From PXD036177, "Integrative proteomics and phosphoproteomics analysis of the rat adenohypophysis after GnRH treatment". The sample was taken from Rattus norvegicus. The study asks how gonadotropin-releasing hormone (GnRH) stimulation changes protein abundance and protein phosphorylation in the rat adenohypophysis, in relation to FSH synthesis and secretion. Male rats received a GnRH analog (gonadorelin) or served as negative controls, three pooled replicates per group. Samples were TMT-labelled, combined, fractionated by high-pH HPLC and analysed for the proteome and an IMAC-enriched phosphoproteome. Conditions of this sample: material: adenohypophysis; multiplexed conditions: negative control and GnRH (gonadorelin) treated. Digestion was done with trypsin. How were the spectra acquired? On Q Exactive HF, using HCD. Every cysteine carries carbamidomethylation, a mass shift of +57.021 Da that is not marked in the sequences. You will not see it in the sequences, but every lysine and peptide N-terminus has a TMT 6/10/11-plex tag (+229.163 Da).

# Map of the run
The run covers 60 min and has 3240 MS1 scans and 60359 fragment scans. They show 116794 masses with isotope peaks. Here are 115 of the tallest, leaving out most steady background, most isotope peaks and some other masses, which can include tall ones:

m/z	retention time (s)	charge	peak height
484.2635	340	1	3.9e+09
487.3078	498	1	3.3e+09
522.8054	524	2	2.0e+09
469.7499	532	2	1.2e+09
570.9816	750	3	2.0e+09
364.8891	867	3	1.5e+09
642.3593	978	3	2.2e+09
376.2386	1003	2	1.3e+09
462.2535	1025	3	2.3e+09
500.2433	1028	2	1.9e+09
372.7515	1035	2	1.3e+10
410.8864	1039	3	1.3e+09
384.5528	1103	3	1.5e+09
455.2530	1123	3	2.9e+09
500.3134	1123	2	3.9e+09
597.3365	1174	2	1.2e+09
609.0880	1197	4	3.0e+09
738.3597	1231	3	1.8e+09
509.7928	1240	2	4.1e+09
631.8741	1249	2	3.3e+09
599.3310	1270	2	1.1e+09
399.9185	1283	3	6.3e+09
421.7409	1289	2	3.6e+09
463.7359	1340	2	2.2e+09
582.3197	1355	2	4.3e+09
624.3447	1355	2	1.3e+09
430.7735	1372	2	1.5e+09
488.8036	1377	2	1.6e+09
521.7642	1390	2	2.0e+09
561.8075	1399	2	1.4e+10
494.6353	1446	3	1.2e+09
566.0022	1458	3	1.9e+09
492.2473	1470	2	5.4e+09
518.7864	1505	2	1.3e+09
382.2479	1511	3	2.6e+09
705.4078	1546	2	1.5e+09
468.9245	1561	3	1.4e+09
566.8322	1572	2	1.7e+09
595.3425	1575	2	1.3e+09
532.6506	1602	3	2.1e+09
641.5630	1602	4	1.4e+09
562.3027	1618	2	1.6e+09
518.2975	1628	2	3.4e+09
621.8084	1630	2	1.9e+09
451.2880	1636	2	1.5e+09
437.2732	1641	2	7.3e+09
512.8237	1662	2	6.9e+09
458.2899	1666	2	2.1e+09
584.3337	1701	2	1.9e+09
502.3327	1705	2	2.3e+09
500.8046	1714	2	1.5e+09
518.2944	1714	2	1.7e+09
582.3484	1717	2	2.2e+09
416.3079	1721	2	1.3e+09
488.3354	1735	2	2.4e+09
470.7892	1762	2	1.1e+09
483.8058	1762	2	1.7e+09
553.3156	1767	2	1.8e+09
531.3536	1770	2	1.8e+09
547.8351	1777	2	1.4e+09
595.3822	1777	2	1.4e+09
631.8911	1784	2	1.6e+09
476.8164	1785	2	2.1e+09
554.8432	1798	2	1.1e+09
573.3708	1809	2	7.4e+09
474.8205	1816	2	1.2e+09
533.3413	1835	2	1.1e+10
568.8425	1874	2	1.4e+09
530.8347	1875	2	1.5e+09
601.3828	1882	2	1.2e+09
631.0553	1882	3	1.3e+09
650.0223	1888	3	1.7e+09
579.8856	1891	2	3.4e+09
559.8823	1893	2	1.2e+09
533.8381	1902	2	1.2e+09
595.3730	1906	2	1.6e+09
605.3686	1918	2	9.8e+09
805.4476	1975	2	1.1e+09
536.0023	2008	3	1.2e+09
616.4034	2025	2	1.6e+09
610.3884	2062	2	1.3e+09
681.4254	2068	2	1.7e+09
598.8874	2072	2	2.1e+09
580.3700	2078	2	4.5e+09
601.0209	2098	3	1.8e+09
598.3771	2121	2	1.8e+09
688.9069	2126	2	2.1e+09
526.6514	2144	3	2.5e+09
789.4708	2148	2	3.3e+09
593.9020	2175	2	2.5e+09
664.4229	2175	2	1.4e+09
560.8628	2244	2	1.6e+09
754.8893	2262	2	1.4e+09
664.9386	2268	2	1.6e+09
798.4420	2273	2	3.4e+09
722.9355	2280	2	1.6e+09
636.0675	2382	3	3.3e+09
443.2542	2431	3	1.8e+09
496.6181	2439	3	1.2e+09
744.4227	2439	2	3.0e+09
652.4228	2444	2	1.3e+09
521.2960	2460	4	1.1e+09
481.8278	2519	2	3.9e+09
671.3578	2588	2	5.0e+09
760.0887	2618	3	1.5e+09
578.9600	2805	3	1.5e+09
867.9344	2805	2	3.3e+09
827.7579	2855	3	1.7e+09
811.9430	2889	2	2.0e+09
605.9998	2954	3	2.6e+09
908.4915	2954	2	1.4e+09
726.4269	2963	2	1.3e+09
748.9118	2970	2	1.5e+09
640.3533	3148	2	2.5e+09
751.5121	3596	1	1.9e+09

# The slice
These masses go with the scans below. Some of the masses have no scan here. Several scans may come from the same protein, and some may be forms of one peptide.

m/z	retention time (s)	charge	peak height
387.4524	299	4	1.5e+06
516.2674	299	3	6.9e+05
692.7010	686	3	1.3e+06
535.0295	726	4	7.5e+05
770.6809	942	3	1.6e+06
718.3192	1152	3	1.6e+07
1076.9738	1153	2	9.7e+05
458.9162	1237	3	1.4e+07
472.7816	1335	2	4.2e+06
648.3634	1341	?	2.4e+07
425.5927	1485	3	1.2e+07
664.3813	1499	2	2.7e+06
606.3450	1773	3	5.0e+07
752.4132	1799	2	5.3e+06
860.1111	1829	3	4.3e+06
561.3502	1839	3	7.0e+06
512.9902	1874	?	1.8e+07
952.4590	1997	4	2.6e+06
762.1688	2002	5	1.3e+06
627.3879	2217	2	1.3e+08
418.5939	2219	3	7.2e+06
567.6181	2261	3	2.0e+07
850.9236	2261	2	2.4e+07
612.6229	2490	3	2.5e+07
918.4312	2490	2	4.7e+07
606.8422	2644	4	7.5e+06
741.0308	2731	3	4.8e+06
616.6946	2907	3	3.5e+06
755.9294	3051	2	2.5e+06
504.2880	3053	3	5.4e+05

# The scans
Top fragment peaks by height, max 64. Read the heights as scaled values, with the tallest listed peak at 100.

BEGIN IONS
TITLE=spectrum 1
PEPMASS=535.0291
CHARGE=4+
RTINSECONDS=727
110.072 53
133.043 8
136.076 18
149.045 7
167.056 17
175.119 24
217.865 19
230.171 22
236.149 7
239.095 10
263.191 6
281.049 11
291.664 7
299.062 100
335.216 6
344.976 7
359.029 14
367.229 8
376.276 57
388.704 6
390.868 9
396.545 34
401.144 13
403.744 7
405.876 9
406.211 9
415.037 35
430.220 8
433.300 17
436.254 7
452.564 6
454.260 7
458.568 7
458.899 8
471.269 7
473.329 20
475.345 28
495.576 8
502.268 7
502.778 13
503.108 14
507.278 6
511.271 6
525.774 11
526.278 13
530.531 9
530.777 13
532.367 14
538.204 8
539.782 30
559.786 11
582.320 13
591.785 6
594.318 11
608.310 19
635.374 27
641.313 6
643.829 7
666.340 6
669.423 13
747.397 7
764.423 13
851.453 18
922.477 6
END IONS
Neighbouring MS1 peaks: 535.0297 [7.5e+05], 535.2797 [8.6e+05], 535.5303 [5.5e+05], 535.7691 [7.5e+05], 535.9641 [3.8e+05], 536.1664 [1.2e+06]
What each peak is: y1 = 376.28 | y2 = 475.35 | y3 = 635.37 | y4 = 764.42 | y5 = 851.45 | y6 = 922.48 | b4²⁺ = 511.27 | b5²⁺ = 539.78 | b6²⁺ = 608.31 | b6³⁺ = 405.88 | b7²⁺ = 643.83 | b8³⁺ = 458.57 | y4-NH3 = 747.40 | b4-H2O²⁺ = 502.27 | precursor-H2O⁴⁺ = 530.53 | precursor-NH3⁴⁺ = 530.78 | imm. H = 110.07 | imm. C(cam) = 133.04 | intact tag = 230.17 | b6³⁺ M+1 = 406.21 | b8³⁺ M+1 = 458.90
Top candidate: CKCNGHASECVK 0.99
From: Laminin subunit gamma-1 (Lamc1, F1MAA7)

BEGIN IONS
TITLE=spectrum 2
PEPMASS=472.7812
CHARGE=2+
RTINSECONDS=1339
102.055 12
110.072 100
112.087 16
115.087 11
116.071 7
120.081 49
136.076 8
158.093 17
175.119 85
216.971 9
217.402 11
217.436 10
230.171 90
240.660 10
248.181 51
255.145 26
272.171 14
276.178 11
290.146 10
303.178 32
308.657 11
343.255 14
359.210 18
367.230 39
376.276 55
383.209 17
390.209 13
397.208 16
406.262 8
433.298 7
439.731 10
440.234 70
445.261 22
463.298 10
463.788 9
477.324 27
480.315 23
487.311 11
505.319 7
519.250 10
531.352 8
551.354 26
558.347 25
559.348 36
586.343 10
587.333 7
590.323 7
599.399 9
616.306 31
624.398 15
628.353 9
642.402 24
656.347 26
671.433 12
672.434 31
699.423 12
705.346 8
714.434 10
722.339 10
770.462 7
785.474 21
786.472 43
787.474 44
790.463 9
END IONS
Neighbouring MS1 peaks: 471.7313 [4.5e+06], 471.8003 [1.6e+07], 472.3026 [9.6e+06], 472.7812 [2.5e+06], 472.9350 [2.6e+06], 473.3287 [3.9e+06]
What each peak is: none made
Top candidate: no confident match

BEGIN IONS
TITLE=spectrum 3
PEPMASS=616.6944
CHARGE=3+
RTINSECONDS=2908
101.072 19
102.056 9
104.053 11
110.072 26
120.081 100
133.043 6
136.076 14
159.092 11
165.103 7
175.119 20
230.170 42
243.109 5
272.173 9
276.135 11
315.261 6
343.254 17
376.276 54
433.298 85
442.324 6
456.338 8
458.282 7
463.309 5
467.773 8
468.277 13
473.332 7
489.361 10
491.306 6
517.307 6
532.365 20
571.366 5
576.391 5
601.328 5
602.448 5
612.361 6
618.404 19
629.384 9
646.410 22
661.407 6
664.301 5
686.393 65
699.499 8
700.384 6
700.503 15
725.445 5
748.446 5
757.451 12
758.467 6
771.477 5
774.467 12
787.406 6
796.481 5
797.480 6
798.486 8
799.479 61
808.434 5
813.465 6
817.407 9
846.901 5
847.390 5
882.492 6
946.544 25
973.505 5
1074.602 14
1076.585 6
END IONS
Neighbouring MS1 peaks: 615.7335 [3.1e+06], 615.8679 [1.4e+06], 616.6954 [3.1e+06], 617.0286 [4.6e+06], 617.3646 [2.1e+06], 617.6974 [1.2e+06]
What each peak is: y1 = 376.28 | y2 = 433.30 | y3 = 532.37 | y4 = 646.41 | y5 = 774.47 | b1 = 343.25 | b2 = 442.32 | b3 = 571.37 | b4 = 686.39 | b5 = 799.48 | b6 = 946.54 | b7 = 1074.60 | y4-NH3 = 629.38 | a1 = 315.26 | a5 = 771.48 | int QN = 243.11 | int FQ = 276.14 | imm. Q = 101.07 | imm. E = 102.06 | imm. F = 120.08 | intact tag = 230.17
Top candidate: LVEDIFQQNVGK 0.99
From: Histone lysine demethylase PHF8 (Phf8, D4AD31)

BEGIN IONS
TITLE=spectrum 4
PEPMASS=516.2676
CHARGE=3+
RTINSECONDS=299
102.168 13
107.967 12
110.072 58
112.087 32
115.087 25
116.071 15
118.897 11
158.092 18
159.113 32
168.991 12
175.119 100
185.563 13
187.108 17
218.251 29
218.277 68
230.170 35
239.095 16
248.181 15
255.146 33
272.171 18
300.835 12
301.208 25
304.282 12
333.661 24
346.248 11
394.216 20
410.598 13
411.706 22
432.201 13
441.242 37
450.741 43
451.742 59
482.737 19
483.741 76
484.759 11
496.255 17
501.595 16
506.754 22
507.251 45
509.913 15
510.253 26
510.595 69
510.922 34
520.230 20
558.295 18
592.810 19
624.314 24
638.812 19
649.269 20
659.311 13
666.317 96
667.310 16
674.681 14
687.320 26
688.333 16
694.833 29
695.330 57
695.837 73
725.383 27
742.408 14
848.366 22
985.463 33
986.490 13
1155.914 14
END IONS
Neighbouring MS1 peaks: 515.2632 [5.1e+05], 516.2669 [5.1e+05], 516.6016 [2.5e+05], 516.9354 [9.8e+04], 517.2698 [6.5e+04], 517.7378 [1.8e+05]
What each peak is: y1 = 175.12 | y2 = 272.17 | y3 = 432.20 | y5 = 666.32 | y5²⁺ = 333.66 | y6²⁺ = 411.71 | b1 = 301.21 | b5 = 725.38 | b6²⁺ = 441.24 | b8²⁺ = 558.30 | y1-NH3 = 158.09 | y2-NH3 = 255.15 | precursor-H2O³⁺ = 510.25 | precursor-NH3³⁺ = 510.60 | imm. H = 110.07 | imm. R-NH3 = 112.09 | intact tag = 230.17
Top candidate: AHTGERPHCPR 0.99
From: Zinc finger protein 516 (Zfp516, A0ABK0LHI7)

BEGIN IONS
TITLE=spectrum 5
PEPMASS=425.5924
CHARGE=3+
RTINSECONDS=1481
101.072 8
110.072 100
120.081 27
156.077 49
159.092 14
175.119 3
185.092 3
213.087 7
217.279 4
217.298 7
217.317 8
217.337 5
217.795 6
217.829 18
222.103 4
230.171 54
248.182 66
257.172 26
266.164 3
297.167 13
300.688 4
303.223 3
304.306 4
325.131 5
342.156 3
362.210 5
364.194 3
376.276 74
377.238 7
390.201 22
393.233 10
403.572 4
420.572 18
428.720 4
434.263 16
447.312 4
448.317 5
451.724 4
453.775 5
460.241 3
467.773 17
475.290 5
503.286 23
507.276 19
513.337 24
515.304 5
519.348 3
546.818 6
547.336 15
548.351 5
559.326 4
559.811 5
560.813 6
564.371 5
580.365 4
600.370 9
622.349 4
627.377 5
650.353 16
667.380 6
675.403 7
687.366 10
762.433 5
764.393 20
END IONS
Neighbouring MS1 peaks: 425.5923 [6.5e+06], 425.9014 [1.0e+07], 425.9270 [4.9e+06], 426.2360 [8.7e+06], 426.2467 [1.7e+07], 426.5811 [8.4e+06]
What each peak is: y1 = 376.28 | y2 = 513.34 | y2²⁺ = 257.17 | y3 = 600.37 | y3²⁺ = 300.69 | b1 = 377.24 | b2 = 434.26 | b3 = 547.34 | b4 = 675.40 | b5 = 762.43 | a3 = 519.35 | imm. Q = 101.07 | imm. H = 110.07 | imm. F = 120.08 | intact tag = 230.17
Top candidate: FGLQSHK 0.99
From: tRNA (uracil-5-)-methyltransferase homolog A (Trmt2a, A6JSH8)

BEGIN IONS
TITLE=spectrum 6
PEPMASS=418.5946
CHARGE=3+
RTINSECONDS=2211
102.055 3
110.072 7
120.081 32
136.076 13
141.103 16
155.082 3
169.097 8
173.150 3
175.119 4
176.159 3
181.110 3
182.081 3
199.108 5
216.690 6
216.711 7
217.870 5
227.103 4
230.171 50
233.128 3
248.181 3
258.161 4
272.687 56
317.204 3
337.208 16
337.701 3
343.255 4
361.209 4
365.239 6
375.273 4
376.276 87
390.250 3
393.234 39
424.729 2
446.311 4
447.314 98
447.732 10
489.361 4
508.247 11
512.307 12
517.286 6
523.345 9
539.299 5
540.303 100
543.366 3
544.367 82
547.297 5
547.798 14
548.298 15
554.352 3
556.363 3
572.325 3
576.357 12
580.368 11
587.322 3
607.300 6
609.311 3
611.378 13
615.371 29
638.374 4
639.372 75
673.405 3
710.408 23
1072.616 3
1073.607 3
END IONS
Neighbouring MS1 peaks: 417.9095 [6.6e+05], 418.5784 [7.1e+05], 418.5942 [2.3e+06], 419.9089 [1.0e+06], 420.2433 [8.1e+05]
What each peak is: y1 = 376.28 | y2 = 447.31 | y3 = 544.37 | y3²⁺ = 272.69 | b1 = 393.23 | b2 = 540.30 | b3 = 639.37 | b4 = 710.41 | a1 = 365.24 | a2 = 512.31 | a3 = 611.38 | int AP-CO = 141.10 | int AP = 169.10 | imm. F = 120.08 | imm. Y = 136.08 | intact tag = 230.17
Top candidate: YFVAPAK 0.98
From: Laminin subunit gamma-1 (Lamc1, F1MAA7)

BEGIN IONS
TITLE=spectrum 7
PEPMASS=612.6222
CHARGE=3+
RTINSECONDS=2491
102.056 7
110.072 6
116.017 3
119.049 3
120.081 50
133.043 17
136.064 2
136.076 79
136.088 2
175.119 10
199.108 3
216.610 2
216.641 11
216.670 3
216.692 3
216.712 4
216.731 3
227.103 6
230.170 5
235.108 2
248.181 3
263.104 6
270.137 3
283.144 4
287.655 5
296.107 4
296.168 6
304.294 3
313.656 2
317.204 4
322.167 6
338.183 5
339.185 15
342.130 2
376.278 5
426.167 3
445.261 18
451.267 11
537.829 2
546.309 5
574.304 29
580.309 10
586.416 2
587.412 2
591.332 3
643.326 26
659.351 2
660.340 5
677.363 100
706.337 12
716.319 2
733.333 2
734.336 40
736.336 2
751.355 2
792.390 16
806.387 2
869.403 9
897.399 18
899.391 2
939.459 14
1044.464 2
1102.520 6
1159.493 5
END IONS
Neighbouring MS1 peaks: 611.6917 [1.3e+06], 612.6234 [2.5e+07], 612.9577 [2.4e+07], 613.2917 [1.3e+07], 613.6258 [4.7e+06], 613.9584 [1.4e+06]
What each peak is: y1 = 175.12 | y2 = 338.18 | y3 = 451.27 | y4 = 580.31 | y5 = 677.36 | y5²⁺ = 339.19 | y6 = 792.39 | y7 = 939.46 | y8 = 1102.52 | b1 = 317.20 | b2 = 445.26 | b3 = 574.30 | b4 = 734.34 | b5 = 897.40 | b6 = 1044.46 | b7 = 1159.49 | y5-H2O = 659.35 | y5-NH3 = 660.34 | b4-H2O = 716.32 | a3 = 546.31 | a4 = 706.34 | a5 = 869.40 | int PE-CO = 199.11 | int PE = 227.10 | int FD-CO = 235.11 | int FD = 263.10 | int DPE = 342.13 | int YFD = 426.17 | imm. E = 102.06 | imm. F = 120.08 | imm. C(cam) = 133.04 | imm. Y = 136.08 | intact tag = 230.17
Top candidate: SQECYFDPELYR 0.99
From: Laminin subunit gamma-1 (Lamc1, F1MAA7)

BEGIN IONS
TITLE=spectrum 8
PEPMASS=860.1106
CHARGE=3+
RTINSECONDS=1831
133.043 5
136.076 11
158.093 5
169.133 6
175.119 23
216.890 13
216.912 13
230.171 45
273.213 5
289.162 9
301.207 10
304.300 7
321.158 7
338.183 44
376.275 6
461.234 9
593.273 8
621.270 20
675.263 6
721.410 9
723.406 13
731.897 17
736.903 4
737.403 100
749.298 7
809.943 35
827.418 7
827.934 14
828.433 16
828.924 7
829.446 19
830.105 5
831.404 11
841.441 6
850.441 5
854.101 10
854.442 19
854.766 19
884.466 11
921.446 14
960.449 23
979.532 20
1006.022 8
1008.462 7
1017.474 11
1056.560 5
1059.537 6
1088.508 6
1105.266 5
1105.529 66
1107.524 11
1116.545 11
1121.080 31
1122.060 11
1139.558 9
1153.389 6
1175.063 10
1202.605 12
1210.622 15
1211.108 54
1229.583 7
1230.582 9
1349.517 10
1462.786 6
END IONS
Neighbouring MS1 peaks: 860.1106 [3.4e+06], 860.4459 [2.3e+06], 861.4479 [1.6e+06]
What each peak is: y1 = 175.12 | y2 = 338.18 | y7 = 921.45 | y9 = 1105.53 | y10 = 1462.79 | y10²⁺ = 731.90 | y12²⁺ = 809.94 | y15²⁺ = 979.53 | y17²⁺ = 1139.56 | b1 = 301.21 | b2 = 461.23 | b3 = 621.27 | b5 = 831.40 | b6 = 960.45 | b7 = 1017.47 | b8 = 1116.55 | b9²⁺ = 737.40 | b11²⁺ = 829.45 | b14²⁺ = 1006.02 | b15²⁺ = 1056.56 | b16²⁺ = 1121.08 | b17²⁺ = 1202.61 | y1-NH3 = 158.09 | y2-NH3 = 321.16 | y9-NH3 = 1088.51 | a1 = 273.21 | a3 = 593.27 | precursor-H2O³⁺ = 854.10 | precursor-NH3³⁺ = 854.44 | imm. C(cam) = 133.04 | imm. Y = 136.08 | intact tag = 230.17
Top candidate: ACCPLEGVKPSPQQTEYR 0.99
From: tRNA (uracil-5-)-methyltransferase homolog A (Trmt2a, A6JSH8)

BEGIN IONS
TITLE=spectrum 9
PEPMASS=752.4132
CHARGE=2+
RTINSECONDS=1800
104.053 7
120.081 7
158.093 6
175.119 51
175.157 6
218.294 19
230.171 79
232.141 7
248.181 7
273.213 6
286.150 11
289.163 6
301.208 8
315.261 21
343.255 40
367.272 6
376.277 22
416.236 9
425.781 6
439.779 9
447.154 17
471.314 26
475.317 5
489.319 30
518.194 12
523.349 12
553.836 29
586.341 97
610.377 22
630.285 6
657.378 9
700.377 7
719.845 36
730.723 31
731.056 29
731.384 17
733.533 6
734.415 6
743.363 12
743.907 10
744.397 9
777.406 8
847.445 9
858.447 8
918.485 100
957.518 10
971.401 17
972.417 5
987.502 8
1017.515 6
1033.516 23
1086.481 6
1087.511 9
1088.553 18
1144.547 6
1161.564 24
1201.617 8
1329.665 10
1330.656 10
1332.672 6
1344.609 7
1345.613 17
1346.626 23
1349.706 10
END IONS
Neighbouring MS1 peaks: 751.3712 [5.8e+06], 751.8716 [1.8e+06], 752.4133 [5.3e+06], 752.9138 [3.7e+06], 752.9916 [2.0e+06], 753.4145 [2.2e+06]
What each peak is: y1 = 175.12 | y8 = 847.45 | y9 = 918.49 | y10 = 1033.52 | y11 = 1161.56 | b1 = 343.26 | b2 = 471.31 | b3 = 586.34 | b4 = 657.38 | b7 = 858.45 | b8 = 957.52 | b9 = 1088.55 | y1-NH3 = 158.09 | y2-NH3 = 286.15 | y11-NH3 = 1144.55 | a1 = 315.26 | precursor-NH3²⁺ = 743.91 | imm. M = 104.05 | intact tag = 230.17
Top candidate: IQN(+0.98)AGGSVMIQR 0.99
From: Protein phosphatase 1A (Ppm1a, P20650) (or a close relative)

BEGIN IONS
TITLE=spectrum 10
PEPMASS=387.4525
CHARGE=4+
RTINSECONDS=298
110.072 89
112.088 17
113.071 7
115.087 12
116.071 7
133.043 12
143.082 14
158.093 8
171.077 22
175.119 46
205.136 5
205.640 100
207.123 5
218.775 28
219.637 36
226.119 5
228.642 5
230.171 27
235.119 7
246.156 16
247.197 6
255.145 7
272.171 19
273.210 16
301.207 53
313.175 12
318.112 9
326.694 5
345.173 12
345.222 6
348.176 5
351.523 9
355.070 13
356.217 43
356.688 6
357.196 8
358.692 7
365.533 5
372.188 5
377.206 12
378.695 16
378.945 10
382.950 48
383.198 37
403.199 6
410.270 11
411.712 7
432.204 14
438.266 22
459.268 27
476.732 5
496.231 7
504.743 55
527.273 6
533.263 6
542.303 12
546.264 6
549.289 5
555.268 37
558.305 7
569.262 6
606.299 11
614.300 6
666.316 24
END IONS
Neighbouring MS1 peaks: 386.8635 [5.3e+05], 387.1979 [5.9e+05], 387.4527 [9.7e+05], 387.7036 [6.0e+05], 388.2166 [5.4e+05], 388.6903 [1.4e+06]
Same neutral mass as scan 4, at another charge and at about the same time. The peaks in common include scan 4's b1, b8²⁺, y1, y2, y3, y5 and y6²⁺.
What each peak is: y1 = 175.12 | y2 = 272.17 | y3 = 432.20 | y4 = 569.26 | y5 = 666.32 | y6²⁺ = 411.71 | y8²⁺ = 504.74 | y9²⁺ = 555.27 | b1 = 301.21 | b2 = 438.27 | b2²⁺ = 219.64 | b8²⁺ = 558.31 | y1-NH3 = 158.09 | y2-NH3 = 255.15 | y6-NH3²⁺ = 403.20 | y8-NH3²⁺ = 496.23 | y9-H2O²⁺ = 546.26 | b8-H2O²⁺ = 549.29 | a1 = 273.21 | a2 = 410.27 | precursor-H2O⁴⁺ = 382.95 | precursor-NH3⁴⁺ = 383.20 | int PH-CO = 207.12 | int PH = 235.12 | imm. H = 110.07 | imm. R-NH3 = 112.09 | imm. C(cam) = 133.04 | intact tag = 230.17
Top candidate: AHTGERPHCPR 0.99
From: Zinc finger protein 516 (Zfp516, A0ABK0LHI7)

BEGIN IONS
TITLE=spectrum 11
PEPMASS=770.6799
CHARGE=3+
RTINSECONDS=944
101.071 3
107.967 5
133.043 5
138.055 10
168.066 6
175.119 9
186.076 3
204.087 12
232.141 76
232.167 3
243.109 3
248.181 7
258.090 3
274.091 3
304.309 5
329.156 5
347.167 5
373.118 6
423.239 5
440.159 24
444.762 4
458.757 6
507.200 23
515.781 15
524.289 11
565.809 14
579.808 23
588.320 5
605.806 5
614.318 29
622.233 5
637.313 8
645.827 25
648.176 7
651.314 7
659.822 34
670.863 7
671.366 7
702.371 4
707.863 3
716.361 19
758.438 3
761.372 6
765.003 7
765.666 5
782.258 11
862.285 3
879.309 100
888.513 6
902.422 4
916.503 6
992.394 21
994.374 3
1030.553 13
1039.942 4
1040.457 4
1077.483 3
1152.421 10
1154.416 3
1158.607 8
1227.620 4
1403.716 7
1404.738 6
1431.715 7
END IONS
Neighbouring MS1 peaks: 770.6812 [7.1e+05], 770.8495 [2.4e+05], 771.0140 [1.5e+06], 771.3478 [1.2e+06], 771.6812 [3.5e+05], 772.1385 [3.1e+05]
What each peak is: y1 = 175.12 | y2 = 232.14 | y3 = 347.17 | y4 = 507.20 | y5 = 622.23 | y6 = 782.26 | y7 = 879.31 | y7²⁺ = 440.16 | y8 = 992.39 | y9 = 1152.42 | b5 = 758.44 | b6²⁺ = 423.24 | b7 = 916.50 | b7²⁺ = 458.76 | b8 = 1030.55 | b8²⁺ = 515.78 | b9 = 1158.61 | b9²⁺ = 579.81 | b10²⁺ = 659.82 | b11 = 1431.72 | b11²⁺ = 716.36 | b14²⁺ = 902.42 | b16²⁺ = 1039.94 | y3-H2O = 329.16 | y7-NH3 = 862.29 | b10-NH3²⁺ = 651.31 | a7 = 888.51 | precursor-NH3³⁺ = 765.00 | int NQ = 243.11 | int PC = 258.09 | int PCD = 373.12 | int PCDCN(+0.98) = 648.18 | imm. Q = 101.07 | imm. C(cam) = 133.04
Top candidate: RATAESANQCLPCDCN(+0.98)GR 0.99
From: Laminin subunit gamma-1 (Lamc1, F1MAA7)

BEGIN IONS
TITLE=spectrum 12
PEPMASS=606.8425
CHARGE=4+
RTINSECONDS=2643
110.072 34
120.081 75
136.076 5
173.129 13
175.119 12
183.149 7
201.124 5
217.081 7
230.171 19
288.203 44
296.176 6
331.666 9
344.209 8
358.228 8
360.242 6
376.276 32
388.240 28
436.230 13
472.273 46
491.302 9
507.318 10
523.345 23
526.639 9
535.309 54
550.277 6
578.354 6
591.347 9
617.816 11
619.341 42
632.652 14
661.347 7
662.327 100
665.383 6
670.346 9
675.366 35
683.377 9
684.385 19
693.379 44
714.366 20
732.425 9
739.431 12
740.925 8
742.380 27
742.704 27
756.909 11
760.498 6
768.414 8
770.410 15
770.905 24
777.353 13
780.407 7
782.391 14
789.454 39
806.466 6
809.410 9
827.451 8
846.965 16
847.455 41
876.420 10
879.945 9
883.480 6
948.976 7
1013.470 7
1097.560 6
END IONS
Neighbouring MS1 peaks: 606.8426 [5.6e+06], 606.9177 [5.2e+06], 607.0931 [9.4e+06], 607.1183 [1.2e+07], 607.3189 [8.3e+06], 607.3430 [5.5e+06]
What each peak is: y1 = 175.12 | y2 = 288.20 | y9²⁺ = 684.39 | y10²⁺ = 740.93 | y11²⁺ = 789.45 | y11³⁺ = 526.64 | y12²⁺ = 846.97 | b1 = 358.23 | b2 = 472.27 | b3 = 619.34 | b4 = 732.43 | b5 = 847.46 | a3 = 591.35 | imm. H = 110.07 | imm. F = 120.08 | intact tag = 230.17
Top candidate: QNFIDPLQNLHDKDLR 0.99
From: Endophilin-A1 (Sh3gl2, O35179)
Looks chimeric with: GTFASLSELHCDKLHVDPENFR/5 at m/z 606.92, with b2 = 388.24 | y3 = 436.23 | b3 = 535.31 | y5 = 662.33 | b5 = 693.38 | y6 = 777.35 | b6 = 806.47 | y7 = 876.42

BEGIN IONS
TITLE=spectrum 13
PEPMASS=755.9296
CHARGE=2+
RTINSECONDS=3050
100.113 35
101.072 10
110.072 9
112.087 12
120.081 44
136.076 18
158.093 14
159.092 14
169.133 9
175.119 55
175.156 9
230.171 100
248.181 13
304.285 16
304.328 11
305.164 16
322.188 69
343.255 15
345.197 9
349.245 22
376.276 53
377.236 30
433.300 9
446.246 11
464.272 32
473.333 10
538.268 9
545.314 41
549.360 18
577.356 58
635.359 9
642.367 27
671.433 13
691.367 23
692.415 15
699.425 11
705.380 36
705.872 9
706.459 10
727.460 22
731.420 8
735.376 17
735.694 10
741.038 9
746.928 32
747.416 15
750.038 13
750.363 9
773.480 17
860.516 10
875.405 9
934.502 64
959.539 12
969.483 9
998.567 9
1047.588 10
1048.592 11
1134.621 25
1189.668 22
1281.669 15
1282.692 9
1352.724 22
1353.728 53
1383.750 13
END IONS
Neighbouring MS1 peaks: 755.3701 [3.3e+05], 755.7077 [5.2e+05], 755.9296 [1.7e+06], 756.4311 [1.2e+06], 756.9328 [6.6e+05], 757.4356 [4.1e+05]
What each peak is: y1 = 175.12 | y2 = 322.19 | y4 = 538.27 | y8 = 934.50 | y9 = 1047.59 | y10 = 1134.62 | b1 = 377.24 | b2 = 464.27 | b3 = 577.36 | b5 = 773.48 | b6 = 860.52 | b9 = 1189.67 | y1-NH3 = 158.09 | y2-NH3 = 305.16 | a1 = 349.25 | a3 = 549.36 | precursor-H2O²⁺ = 746.93 | precursor-NH3²⁺ = 747.42 | imm. R-NH3 = 112.09 | imm. F = 120.08 | intact tag = 230.17 | y9 M+1 = 1048.59
Top candidate: FSLPVSLSEFR 0.99
From: GATOR complex protein NPRL3 (Nprl3, A0A8I6AV56)

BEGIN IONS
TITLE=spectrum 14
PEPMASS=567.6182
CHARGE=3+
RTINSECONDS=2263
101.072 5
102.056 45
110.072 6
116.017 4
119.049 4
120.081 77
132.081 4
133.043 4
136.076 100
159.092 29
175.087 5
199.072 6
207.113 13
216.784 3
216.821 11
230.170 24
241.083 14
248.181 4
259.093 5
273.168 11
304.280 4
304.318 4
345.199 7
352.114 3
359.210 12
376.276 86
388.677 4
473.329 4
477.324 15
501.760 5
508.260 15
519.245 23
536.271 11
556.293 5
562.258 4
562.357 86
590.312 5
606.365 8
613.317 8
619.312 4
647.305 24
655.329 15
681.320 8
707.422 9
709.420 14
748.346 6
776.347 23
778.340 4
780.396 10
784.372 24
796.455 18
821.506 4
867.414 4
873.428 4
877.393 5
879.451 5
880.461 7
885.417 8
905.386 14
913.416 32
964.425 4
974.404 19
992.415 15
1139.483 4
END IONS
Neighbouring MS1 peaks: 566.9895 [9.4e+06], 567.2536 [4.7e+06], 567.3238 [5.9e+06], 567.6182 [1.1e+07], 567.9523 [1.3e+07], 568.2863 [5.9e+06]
What each peak is: y1 = 376.28 | y2 = 562.36 | y3 = 709.42 | y4 = 796.46 | b1 = 359.21 | b2 = 519.25 | b3 = 647.31 | b4 = 776.35 | b5 = 905.39 | b6 = 992.42 | b7 = 1139.48 | y2-NH3²⁺ = 273.17 | b6-H2O = 974.40 | a3 = 619.31 | a4 = 748.35 | a5 = 877.39 | a6 = 964.43 | int EE-H2O = 241.08 | int EE = 259.09 | imm. Q = 101.07 | imm. E = 102.06 | imm. F = 120.08 | imm. C(cam) = 133.04 | imm. W = 159.09 | intact tag = 230.17
Top candidate: ECQEESFWK 0.99
From: OCIA domain-containing protein 1 (Ociad2, A0ABK0L9E1)

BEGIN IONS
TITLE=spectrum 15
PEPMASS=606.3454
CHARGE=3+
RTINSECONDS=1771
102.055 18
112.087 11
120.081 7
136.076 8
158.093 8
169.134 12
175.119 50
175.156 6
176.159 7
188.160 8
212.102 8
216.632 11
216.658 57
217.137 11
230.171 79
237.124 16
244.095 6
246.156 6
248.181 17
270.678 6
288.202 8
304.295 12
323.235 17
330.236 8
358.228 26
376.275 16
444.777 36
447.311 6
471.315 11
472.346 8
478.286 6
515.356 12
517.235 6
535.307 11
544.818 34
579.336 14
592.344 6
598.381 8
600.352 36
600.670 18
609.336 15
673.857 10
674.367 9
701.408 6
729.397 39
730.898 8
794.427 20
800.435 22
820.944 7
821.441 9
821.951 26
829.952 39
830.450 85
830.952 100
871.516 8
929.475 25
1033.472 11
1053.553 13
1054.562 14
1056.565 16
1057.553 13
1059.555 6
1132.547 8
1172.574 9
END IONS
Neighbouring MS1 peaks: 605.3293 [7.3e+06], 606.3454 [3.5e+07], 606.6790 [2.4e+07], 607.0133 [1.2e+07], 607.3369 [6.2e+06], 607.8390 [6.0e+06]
What each peak is: y1 = 175.12 | y3²⁺ = 323.24 | y5²⁺ = 444.78 | y7²⁺ = 544.82 | y8²⁺ = 609.34 | y9²⁺ = 673.86 | b1 = 358.23 | b2 = 471.32 | b3 = 600.35 | b4 = 729.40 | b5 = 800.44 | b6 = 929.48 | b8 = 1172.57 | b10²⁺ = 821.95 | y1-NH3 = 158.09 | y2-NH3 = 515.36 | y5-NH3 = 871.52 | a1 = 330.24 | a4 = 701.41 | precursor-NH3³⁺ = 600.67 | imm. E = 102.06 | imm. R-NH3 = 112.09 | intact tag = 230.17
Top candidate: QLEEAENELKR 0.99
From: Laminin subunit gamma-1 (Lamc1, F1MAA7)

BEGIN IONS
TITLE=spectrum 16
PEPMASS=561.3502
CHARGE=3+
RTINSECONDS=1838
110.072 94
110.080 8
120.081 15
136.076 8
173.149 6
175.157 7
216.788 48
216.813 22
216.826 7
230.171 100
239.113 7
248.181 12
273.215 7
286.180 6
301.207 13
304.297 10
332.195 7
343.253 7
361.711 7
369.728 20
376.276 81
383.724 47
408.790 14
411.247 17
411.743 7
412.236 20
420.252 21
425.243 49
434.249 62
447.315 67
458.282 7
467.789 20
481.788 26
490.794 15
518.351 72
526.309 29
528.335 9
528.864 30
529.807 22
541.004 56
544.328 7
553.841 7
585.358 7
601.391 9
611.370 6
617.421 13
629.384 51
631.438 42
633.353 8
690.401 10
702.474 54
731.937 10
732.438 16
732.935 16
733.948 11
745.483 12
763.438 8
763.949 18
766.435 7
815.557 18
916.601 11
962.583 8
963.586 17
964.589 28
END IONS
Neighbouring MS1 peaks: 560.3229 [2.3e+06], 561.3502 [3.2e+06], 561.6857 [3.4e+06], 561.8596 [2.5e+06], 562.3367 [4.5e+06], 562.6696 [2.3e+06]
What each peak is: y1 = 376.28 | y2 = 447.32 | y3 = 518.35 | y4 = 631.44 | y5 = 702.47 | y6 = 815.56 | y7 = 916.60 | b1 = 301.21 | b4 = 528.34 | b5 = 629.38 | b6 = 766.44 | b6²⁺ = 383.72 | b7²⁺ = 434.25 | b8²⁺ = 490.79 | b9²⁺ = 526.31 | b5-H2O = 611.37 | b7-H2O²⁺ = 425.24 | b8-H2O²⁺ = 481.79 | a1 = 273.22 | a5 = 601.39 | int TH = 239.11 | imm. H = 110.07 | intact tag = 230.17
Top candidate: AVAGTHTLALAAK 0.99
From: Translation initiation factor eIF2B subunit beta (Eif2b2, Q62818)

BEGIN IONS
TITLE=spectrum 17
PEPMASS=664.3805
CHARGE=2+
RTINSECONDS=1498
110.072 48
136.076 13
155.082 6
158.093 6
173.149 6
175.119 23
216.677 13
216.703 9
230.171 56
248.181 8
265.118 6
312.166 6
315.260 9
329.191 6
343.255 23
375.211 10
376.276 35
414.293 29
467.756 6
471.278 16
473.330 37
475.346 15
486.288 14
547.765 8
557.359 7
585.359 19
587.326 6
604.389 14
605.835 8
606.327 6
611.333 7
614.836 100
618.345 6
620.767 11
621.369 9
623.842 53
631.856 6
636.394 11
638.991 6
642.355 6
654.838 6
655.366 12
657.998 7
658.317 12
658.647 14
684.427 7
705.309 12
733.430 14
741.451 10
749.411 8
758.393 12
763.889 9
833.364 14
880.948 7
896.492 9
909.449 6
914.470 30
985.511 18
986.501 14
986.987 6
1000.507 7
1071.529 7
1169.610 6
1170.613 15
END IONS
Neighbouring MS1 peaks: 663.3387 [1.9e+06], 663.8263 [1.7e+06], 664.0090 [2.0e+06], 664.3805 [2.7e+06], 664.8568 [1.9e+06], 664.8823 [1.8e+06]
What each peak is: y1 = 175.12 | y10 = 914.47 | y11 = 985.51 | b1 = 343.26 | b2 = 414.29 | y1-NH3 = 158.09 | a1 = 315.26 | intact tag = 230.17
Top candidate: LAPSPGSGGLSR 0.75 or anything else 0.25
From: Zinc finger protein 516 (Zfp516, A0ABK0LHI7), if the peptide is right

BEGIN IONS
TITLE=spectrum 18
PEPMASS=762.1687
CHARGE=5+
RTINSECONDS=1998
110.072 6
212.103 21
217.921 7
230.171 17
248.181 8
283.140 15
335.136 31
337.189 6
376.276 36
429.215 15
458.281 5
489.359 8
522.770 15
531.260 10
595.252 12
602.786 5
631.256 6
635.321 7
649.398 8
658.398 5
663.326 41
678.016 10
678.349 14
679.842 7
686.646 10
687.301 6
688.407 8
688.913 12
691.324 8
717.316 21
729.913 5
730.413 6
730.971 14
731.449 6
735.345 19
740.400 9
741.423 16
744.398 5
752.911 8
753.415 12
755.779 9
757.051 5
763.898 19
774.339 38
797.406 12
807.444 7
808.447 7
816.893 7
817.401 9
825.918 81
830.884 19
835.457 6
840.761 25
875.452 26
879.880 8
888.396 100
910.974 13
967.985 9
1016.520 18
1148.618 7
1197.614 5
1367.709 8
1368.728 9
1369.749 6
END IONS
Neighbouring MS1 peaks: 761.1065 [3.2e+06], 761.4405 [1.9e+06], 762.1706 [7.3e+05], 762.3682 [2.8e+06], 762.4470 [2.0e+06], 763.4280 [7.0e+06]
What each peak is: y1 = 376.28 | y2 = 489.36 | y3 = 649.40 | y5 = 835.46 | y11²⁺ = 797.41 | y12²⁺ = 825.92 | y13²⁺ = 875.45 | y14²⁺ = 910.97 | y15²⁺ = 967.99 | y16²⁺ = 1016.52 | y16³⁺ = 678.02 | b6²⁺ = 522.77 | b7²⁺ = 602.79 | b9²⁺ = 717.32 | b10²⁺ = 774.34 | b11²⁺ = 830.88 | b12²⁺ = 888.40 | y12-NH3²⁺ = 817.40 | b12-NH3²⁺ = 879.88 | int PN = 212.10 | int PNA = 283.14 | intact tag = 230.17 | y16³⁺ M+1 = 678.35
Top candidate: LCRPCQCNDNIDPNAVGNCNRLTGECLK 0.99
From: Laminin subunit gamma-1 (Lamc1, F1MAA7)

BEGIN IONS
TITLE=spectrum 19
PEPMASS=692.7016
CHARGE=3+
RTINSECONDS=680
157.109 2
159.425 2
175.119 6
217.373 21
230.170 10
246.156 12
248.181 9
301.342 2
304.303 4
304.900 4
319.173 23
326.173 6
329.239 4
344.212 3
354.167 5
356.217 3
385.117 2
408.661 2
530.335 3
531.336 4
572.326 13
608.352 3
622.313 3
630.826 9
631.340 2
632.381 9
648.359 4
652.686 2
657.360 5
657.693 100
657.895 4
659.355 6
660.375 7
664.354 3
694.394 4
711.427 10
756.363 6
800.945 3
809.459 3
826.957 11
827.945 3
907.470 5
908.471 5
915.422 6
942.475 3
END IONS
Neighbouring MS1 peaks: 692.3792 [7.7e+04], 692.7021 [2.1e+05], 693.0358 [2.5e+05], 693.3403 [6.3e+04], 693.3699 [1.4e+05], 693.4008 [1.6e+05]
What each peak is: none made
Top candidate: no peptide assigned

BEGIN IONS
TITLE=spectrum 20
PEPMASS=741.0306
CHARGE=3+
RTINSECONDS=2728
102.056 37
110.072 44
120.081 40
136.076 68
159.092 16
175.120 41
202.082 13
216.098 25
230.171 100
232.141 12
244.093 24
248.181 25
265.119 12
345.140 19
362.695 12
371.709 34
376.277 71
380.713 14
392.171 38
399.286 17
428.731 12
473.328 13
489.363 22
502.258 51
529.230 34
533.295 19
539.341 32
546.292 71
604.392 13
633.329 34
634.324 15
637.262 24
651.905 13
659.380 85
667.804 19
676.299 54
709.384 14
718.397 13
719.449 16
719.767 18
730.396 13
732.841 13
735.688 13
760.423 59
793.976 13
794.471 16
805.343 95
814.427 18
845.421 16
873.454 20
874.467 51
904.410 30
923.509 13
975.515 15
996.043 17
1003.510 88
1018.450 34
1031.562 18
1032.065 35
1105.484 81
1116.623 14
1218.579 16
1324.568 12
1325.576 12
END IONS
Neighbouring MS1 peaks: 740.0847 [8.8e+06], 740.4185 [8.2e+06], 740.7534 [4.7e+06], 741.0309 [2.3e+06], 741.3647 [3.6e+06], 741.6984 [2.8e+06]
What each peak is: y1 = 175.12 | y2 = 232.14 | y3 = 392.17 | y4 = 529.23 | y4²⁺ = 265.12 | y5 = 676.30 | y6 = 805.34 | y7 = 904.41 | y8 = 1018.45 | y9 = 1105.48 | y10 = 1218.58 | b3 = 546.29 | b4 = 659.38 | b5 = 760.42 | b6 = 874.47 | b7 = 1003.51 | a7 = 975.52 | int SN = 202.08 | int TN = 216.10 | int NE = 244.09 | int TNE = 345.14 | imm. E = 102.06 | imm. H = 110.07 | imm. F = 120.08 | intact tag = 230.17
Top candidate: MNALTNELSNVEFHCGR 0.99
From: tRNA (uracil-5-)-methyltransferase homolog A (Trmt2a, A6JSH8)

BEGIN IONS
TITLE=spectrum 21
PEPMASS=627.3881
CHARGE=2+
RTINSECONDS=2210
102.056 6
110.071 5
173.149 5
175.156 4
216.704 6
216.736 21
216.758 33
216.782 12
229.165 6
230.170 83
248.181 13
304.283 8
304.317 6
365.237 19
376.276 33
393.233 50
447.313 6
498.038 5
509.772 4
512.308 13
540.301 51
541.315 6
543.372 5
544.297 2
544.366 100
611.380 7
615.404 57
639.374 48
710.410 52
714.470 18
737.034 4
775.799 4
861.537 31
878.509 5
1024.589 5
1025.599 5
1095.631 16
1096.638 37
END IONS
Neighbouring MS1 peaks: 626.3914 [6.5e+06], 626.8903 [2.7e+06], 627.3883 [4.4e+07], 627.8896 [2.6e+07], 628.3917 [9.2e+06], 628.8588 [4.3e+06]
The same neutral mass as scan 6, at another charge and at about the same time. Recurring here: scan 6's b1, b2, b3, b4, y1, y2 and y3.
What each peak is: y1 = 376.28 | y2 = 447.31 | y3 = 544.37 | y4 = 615.40 | y5 = 714.47 | y6 = 861.54 | b1 = 393.23 | b2 = 540.30 | b3 = 639.37 | b4 = 710.41 | b6 = 878.51 | a1 = 365.24 | a2 = 512.31 | a3 = 611.38 | intact tag = 230.17
Top candidate: YFVAPAK 0.99
From: Laminin subunit gamma-1 (Lamc1, F1MAA7)

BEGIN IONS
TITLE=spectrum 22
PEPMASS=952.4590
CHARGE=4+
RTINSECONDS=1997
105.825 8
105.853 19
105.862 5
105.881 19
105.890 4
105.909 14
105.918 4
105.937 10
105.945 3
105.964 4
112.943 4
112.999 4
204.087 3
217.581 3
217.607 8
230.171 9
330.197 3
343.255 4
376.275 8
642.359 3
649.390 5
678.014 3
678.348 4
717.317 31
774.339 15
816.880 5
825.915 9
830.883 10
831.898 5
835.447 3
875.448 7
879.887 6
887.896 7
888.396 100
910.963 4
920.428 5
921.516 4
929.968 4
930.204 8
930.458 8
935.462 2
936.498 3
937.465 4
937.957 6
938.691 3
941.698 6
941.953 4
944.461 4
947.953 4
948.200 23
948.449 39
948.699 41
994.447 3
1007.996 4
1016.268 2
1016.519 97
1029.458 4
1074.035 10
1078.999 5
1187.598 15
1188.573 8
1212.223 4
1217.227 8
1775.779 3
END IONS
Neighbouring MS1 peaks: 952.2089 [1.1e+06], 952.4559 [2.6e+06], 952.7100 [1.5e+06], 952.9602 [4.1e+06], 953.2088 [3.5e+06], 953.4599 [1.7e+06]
Same neutral mass as scan 18, in a different charge state and at about the same time. The peaks in common include that scan's y1, y3, y5, y12²⁺, y13²⁺, y14²⁺, y16²⁺ and y16³⁺.
What each peak is: y1 = 376.28 | y3 = 649.39 | y5 = 835.45 | y6 = 936.50 | y12²⁺ = 825.92 | y13²⁺ = 875.45 | y14²⁺ = 910.96 | y16²⁺ = 1016.52 | y16³⁺ = 678.01 | y17²⁺ = 1074.04 | y19²⁺ = 1187.60 | b1 = 343.26 | b3²⁺ = 330.20 | b9²⁺ = 717.32 | b10²⁺ = 774.34 | b11²⁺ = 830.88 | b12 = 1775.78 | b12²⁺ = 888.40 | b15²⁺ = 1029.46 | b16²⁺ = 1079.00 | y16-NH3²⁺ = 1008.00 | b3-NH3 = 642.36 | b12-NH3²⁺ = 879.89 | precursor-H2O⁴⁺ = 947.95 | precursor-NH3⁴⁺ = 948.20 | intact tag = 230.17 | y16³⁺ M+1 = 678.35 | precursor-NH3⁴⁺ M+1 = 948.45 | precursor-NH3⁴⁺ M+2 = 948.70
Top candidate: LCRPCQCNDNIDPNAVGNCNRLTGECLK 0.90
From: Laminin subunit gamma-1 (Lamc1, F1MAA7)

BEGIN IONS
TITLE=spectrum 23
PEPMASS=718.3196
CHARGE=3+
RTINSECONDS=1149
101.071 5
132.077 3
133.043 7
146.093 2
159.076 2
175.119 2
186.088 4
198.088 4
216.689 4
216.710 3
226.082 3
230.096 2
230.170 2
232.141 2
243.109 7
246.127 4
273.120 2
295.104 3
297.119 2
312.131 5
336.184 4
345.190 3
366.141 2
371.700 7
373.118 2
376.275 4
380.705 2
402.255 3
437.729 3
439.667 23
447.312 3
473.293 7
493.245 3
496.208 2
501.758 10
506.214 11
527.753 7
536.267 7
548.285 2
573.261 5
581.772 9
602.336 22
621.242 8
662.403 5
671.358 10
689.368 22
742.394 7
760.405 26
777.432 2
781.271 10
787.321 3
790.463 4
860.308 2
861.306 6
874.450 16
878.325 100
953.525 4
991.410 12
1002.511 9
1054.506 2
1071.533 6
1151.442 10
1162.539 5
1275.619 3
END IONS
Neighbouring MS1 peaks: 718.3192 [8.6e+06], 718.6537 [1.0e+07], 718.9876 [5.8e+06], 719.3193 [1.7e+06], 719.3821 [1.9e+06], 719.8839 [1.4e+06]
What each peak is: y1 = 175.12 | y2 = 232.14 | y4 = 506.21 | y5 = 621.24 | y6 = 781.27 | y7 = 878.33 | y7²⁺ = 439.67 | y8 = 991.41 | y8²⁺ = 496.21 | y9 = 1151.44 | b2 = 402.26 | b3 = 473.29 | b4 = 602.34 | b5 = 689.37 | b6 = 760.41 | b7 = 874.45 | b8 = 1002.51 | b9 = 1162.54 | b10 = 1275.62 | y7-H2O = 860.31 | y7-NH3 = 861.31 | b5-H2O = 671.36 | b6-H2O = 742.39 | int SA = 159.08 | int AN = 186.09 | int NQ = 243.11 | int SAN = 273.12 | int PCD = 373.12 | imm. Q = 101.07 | imm. C(cam) = 133.04 | intact tag = 230.17
Top candidate: ATAESANQCLPCDCNGR 0.99
From: Laminin subunit gamma-1 (Lamc1, F1MAA7)

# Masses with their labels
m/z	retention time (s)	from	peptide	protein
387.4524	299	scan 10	AHTGERPHCPR	Zfp516
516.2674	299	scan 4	AHTGERPHCPR	Zfp516
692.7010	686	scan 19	unassigned	-
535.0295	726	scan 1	CKCNGHASECVK	Lamc1
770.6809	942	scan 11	RATAESANQCLPCDCN(+0.98)GR	Lamc1
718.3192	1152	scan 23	ATAESANQCLPCDCNGR	Lamc1
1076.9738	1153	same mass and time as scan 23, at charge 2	ATAESANQCLPCDCNGR	Lamc1
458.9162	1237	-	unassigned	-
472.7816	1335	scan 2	unassigned	-
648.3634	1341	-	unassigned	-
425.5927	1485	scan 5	FGLQSHK	Trmt2a
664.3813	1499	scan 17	LAPSPGSGGLSR (uncertain)	Zfp516, if the peptide is right
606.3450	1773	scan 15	QLEEAENELKR	Lamc1
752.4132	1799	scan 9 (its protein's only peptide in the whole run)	IQN(+0.98)AGGSVMIQR	Ppm1a (or a close relative) (rests on one peptide)
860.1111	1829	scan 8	ACCPLEGVKPSPQQTEYR	Trmt2a
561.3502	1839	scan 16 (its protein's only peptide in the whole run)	AVAGTHTLALAAK	Eif2b2 (rests on one peptide)
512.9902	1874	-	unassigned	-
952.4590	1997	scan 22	LCRPCQCNDNIDPNAVGNCNRLTGECLK	Lamc1
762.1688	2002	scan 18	LCRPCQCNDNIDPNAVGNCNRLTGECLK	Lamc1
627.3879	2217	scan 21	YFVAPAK	Lamc1
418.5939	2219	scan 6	YFVAPAK	Lamc1
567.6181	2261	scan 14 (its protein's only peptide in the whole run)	ECQEESFWK	Ociad2 (rests on one peptide)
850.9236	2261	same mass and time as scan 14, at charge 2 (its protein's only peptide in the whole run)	ECQEESFWK	Ociad2 (rests on one peptide)
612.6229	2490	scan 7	SQECYFDPELYR	Lamc1
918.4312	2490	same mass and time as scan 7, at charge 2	SQECYFDPELYR	Lamc1
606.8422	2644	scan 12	QNFIDPLQNLHDKDLR	Sh3gl2
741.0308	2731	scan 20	MNALTNELSNVEFHCGR	Trmt2a
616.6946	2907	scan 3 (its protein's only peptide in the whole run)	LVEDIFQQNVGK	Phf8 (rests on one peptide)
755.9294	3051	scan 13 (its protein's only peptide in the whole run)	FSLPVSLSEFR	Nprl3 (rests on one peptide)
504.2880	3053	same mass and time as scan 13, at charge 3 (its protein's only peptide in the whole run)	FSLPVSLSEFR	Nprl3 (rests on one peptide)

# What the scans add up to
- Scans 1, 6, 7, 11, 15, 18, 21, 22 and 23: 7 peptides of Laminin subunit gamma-1 (Lamc1, F1MAA7). These scans cover residues 284-295, 328-357, 556-562, 822-849 and 1465-1475 of its 1607 residues.
- Scans 5, 8 and 20: 3 peptides of tRNA (uracil-5-)-methyltransferase homolog A (Trmt2a, A6JSH8). These scans cover residues 87-93, 214-231 and 463-479 of its 615 residues.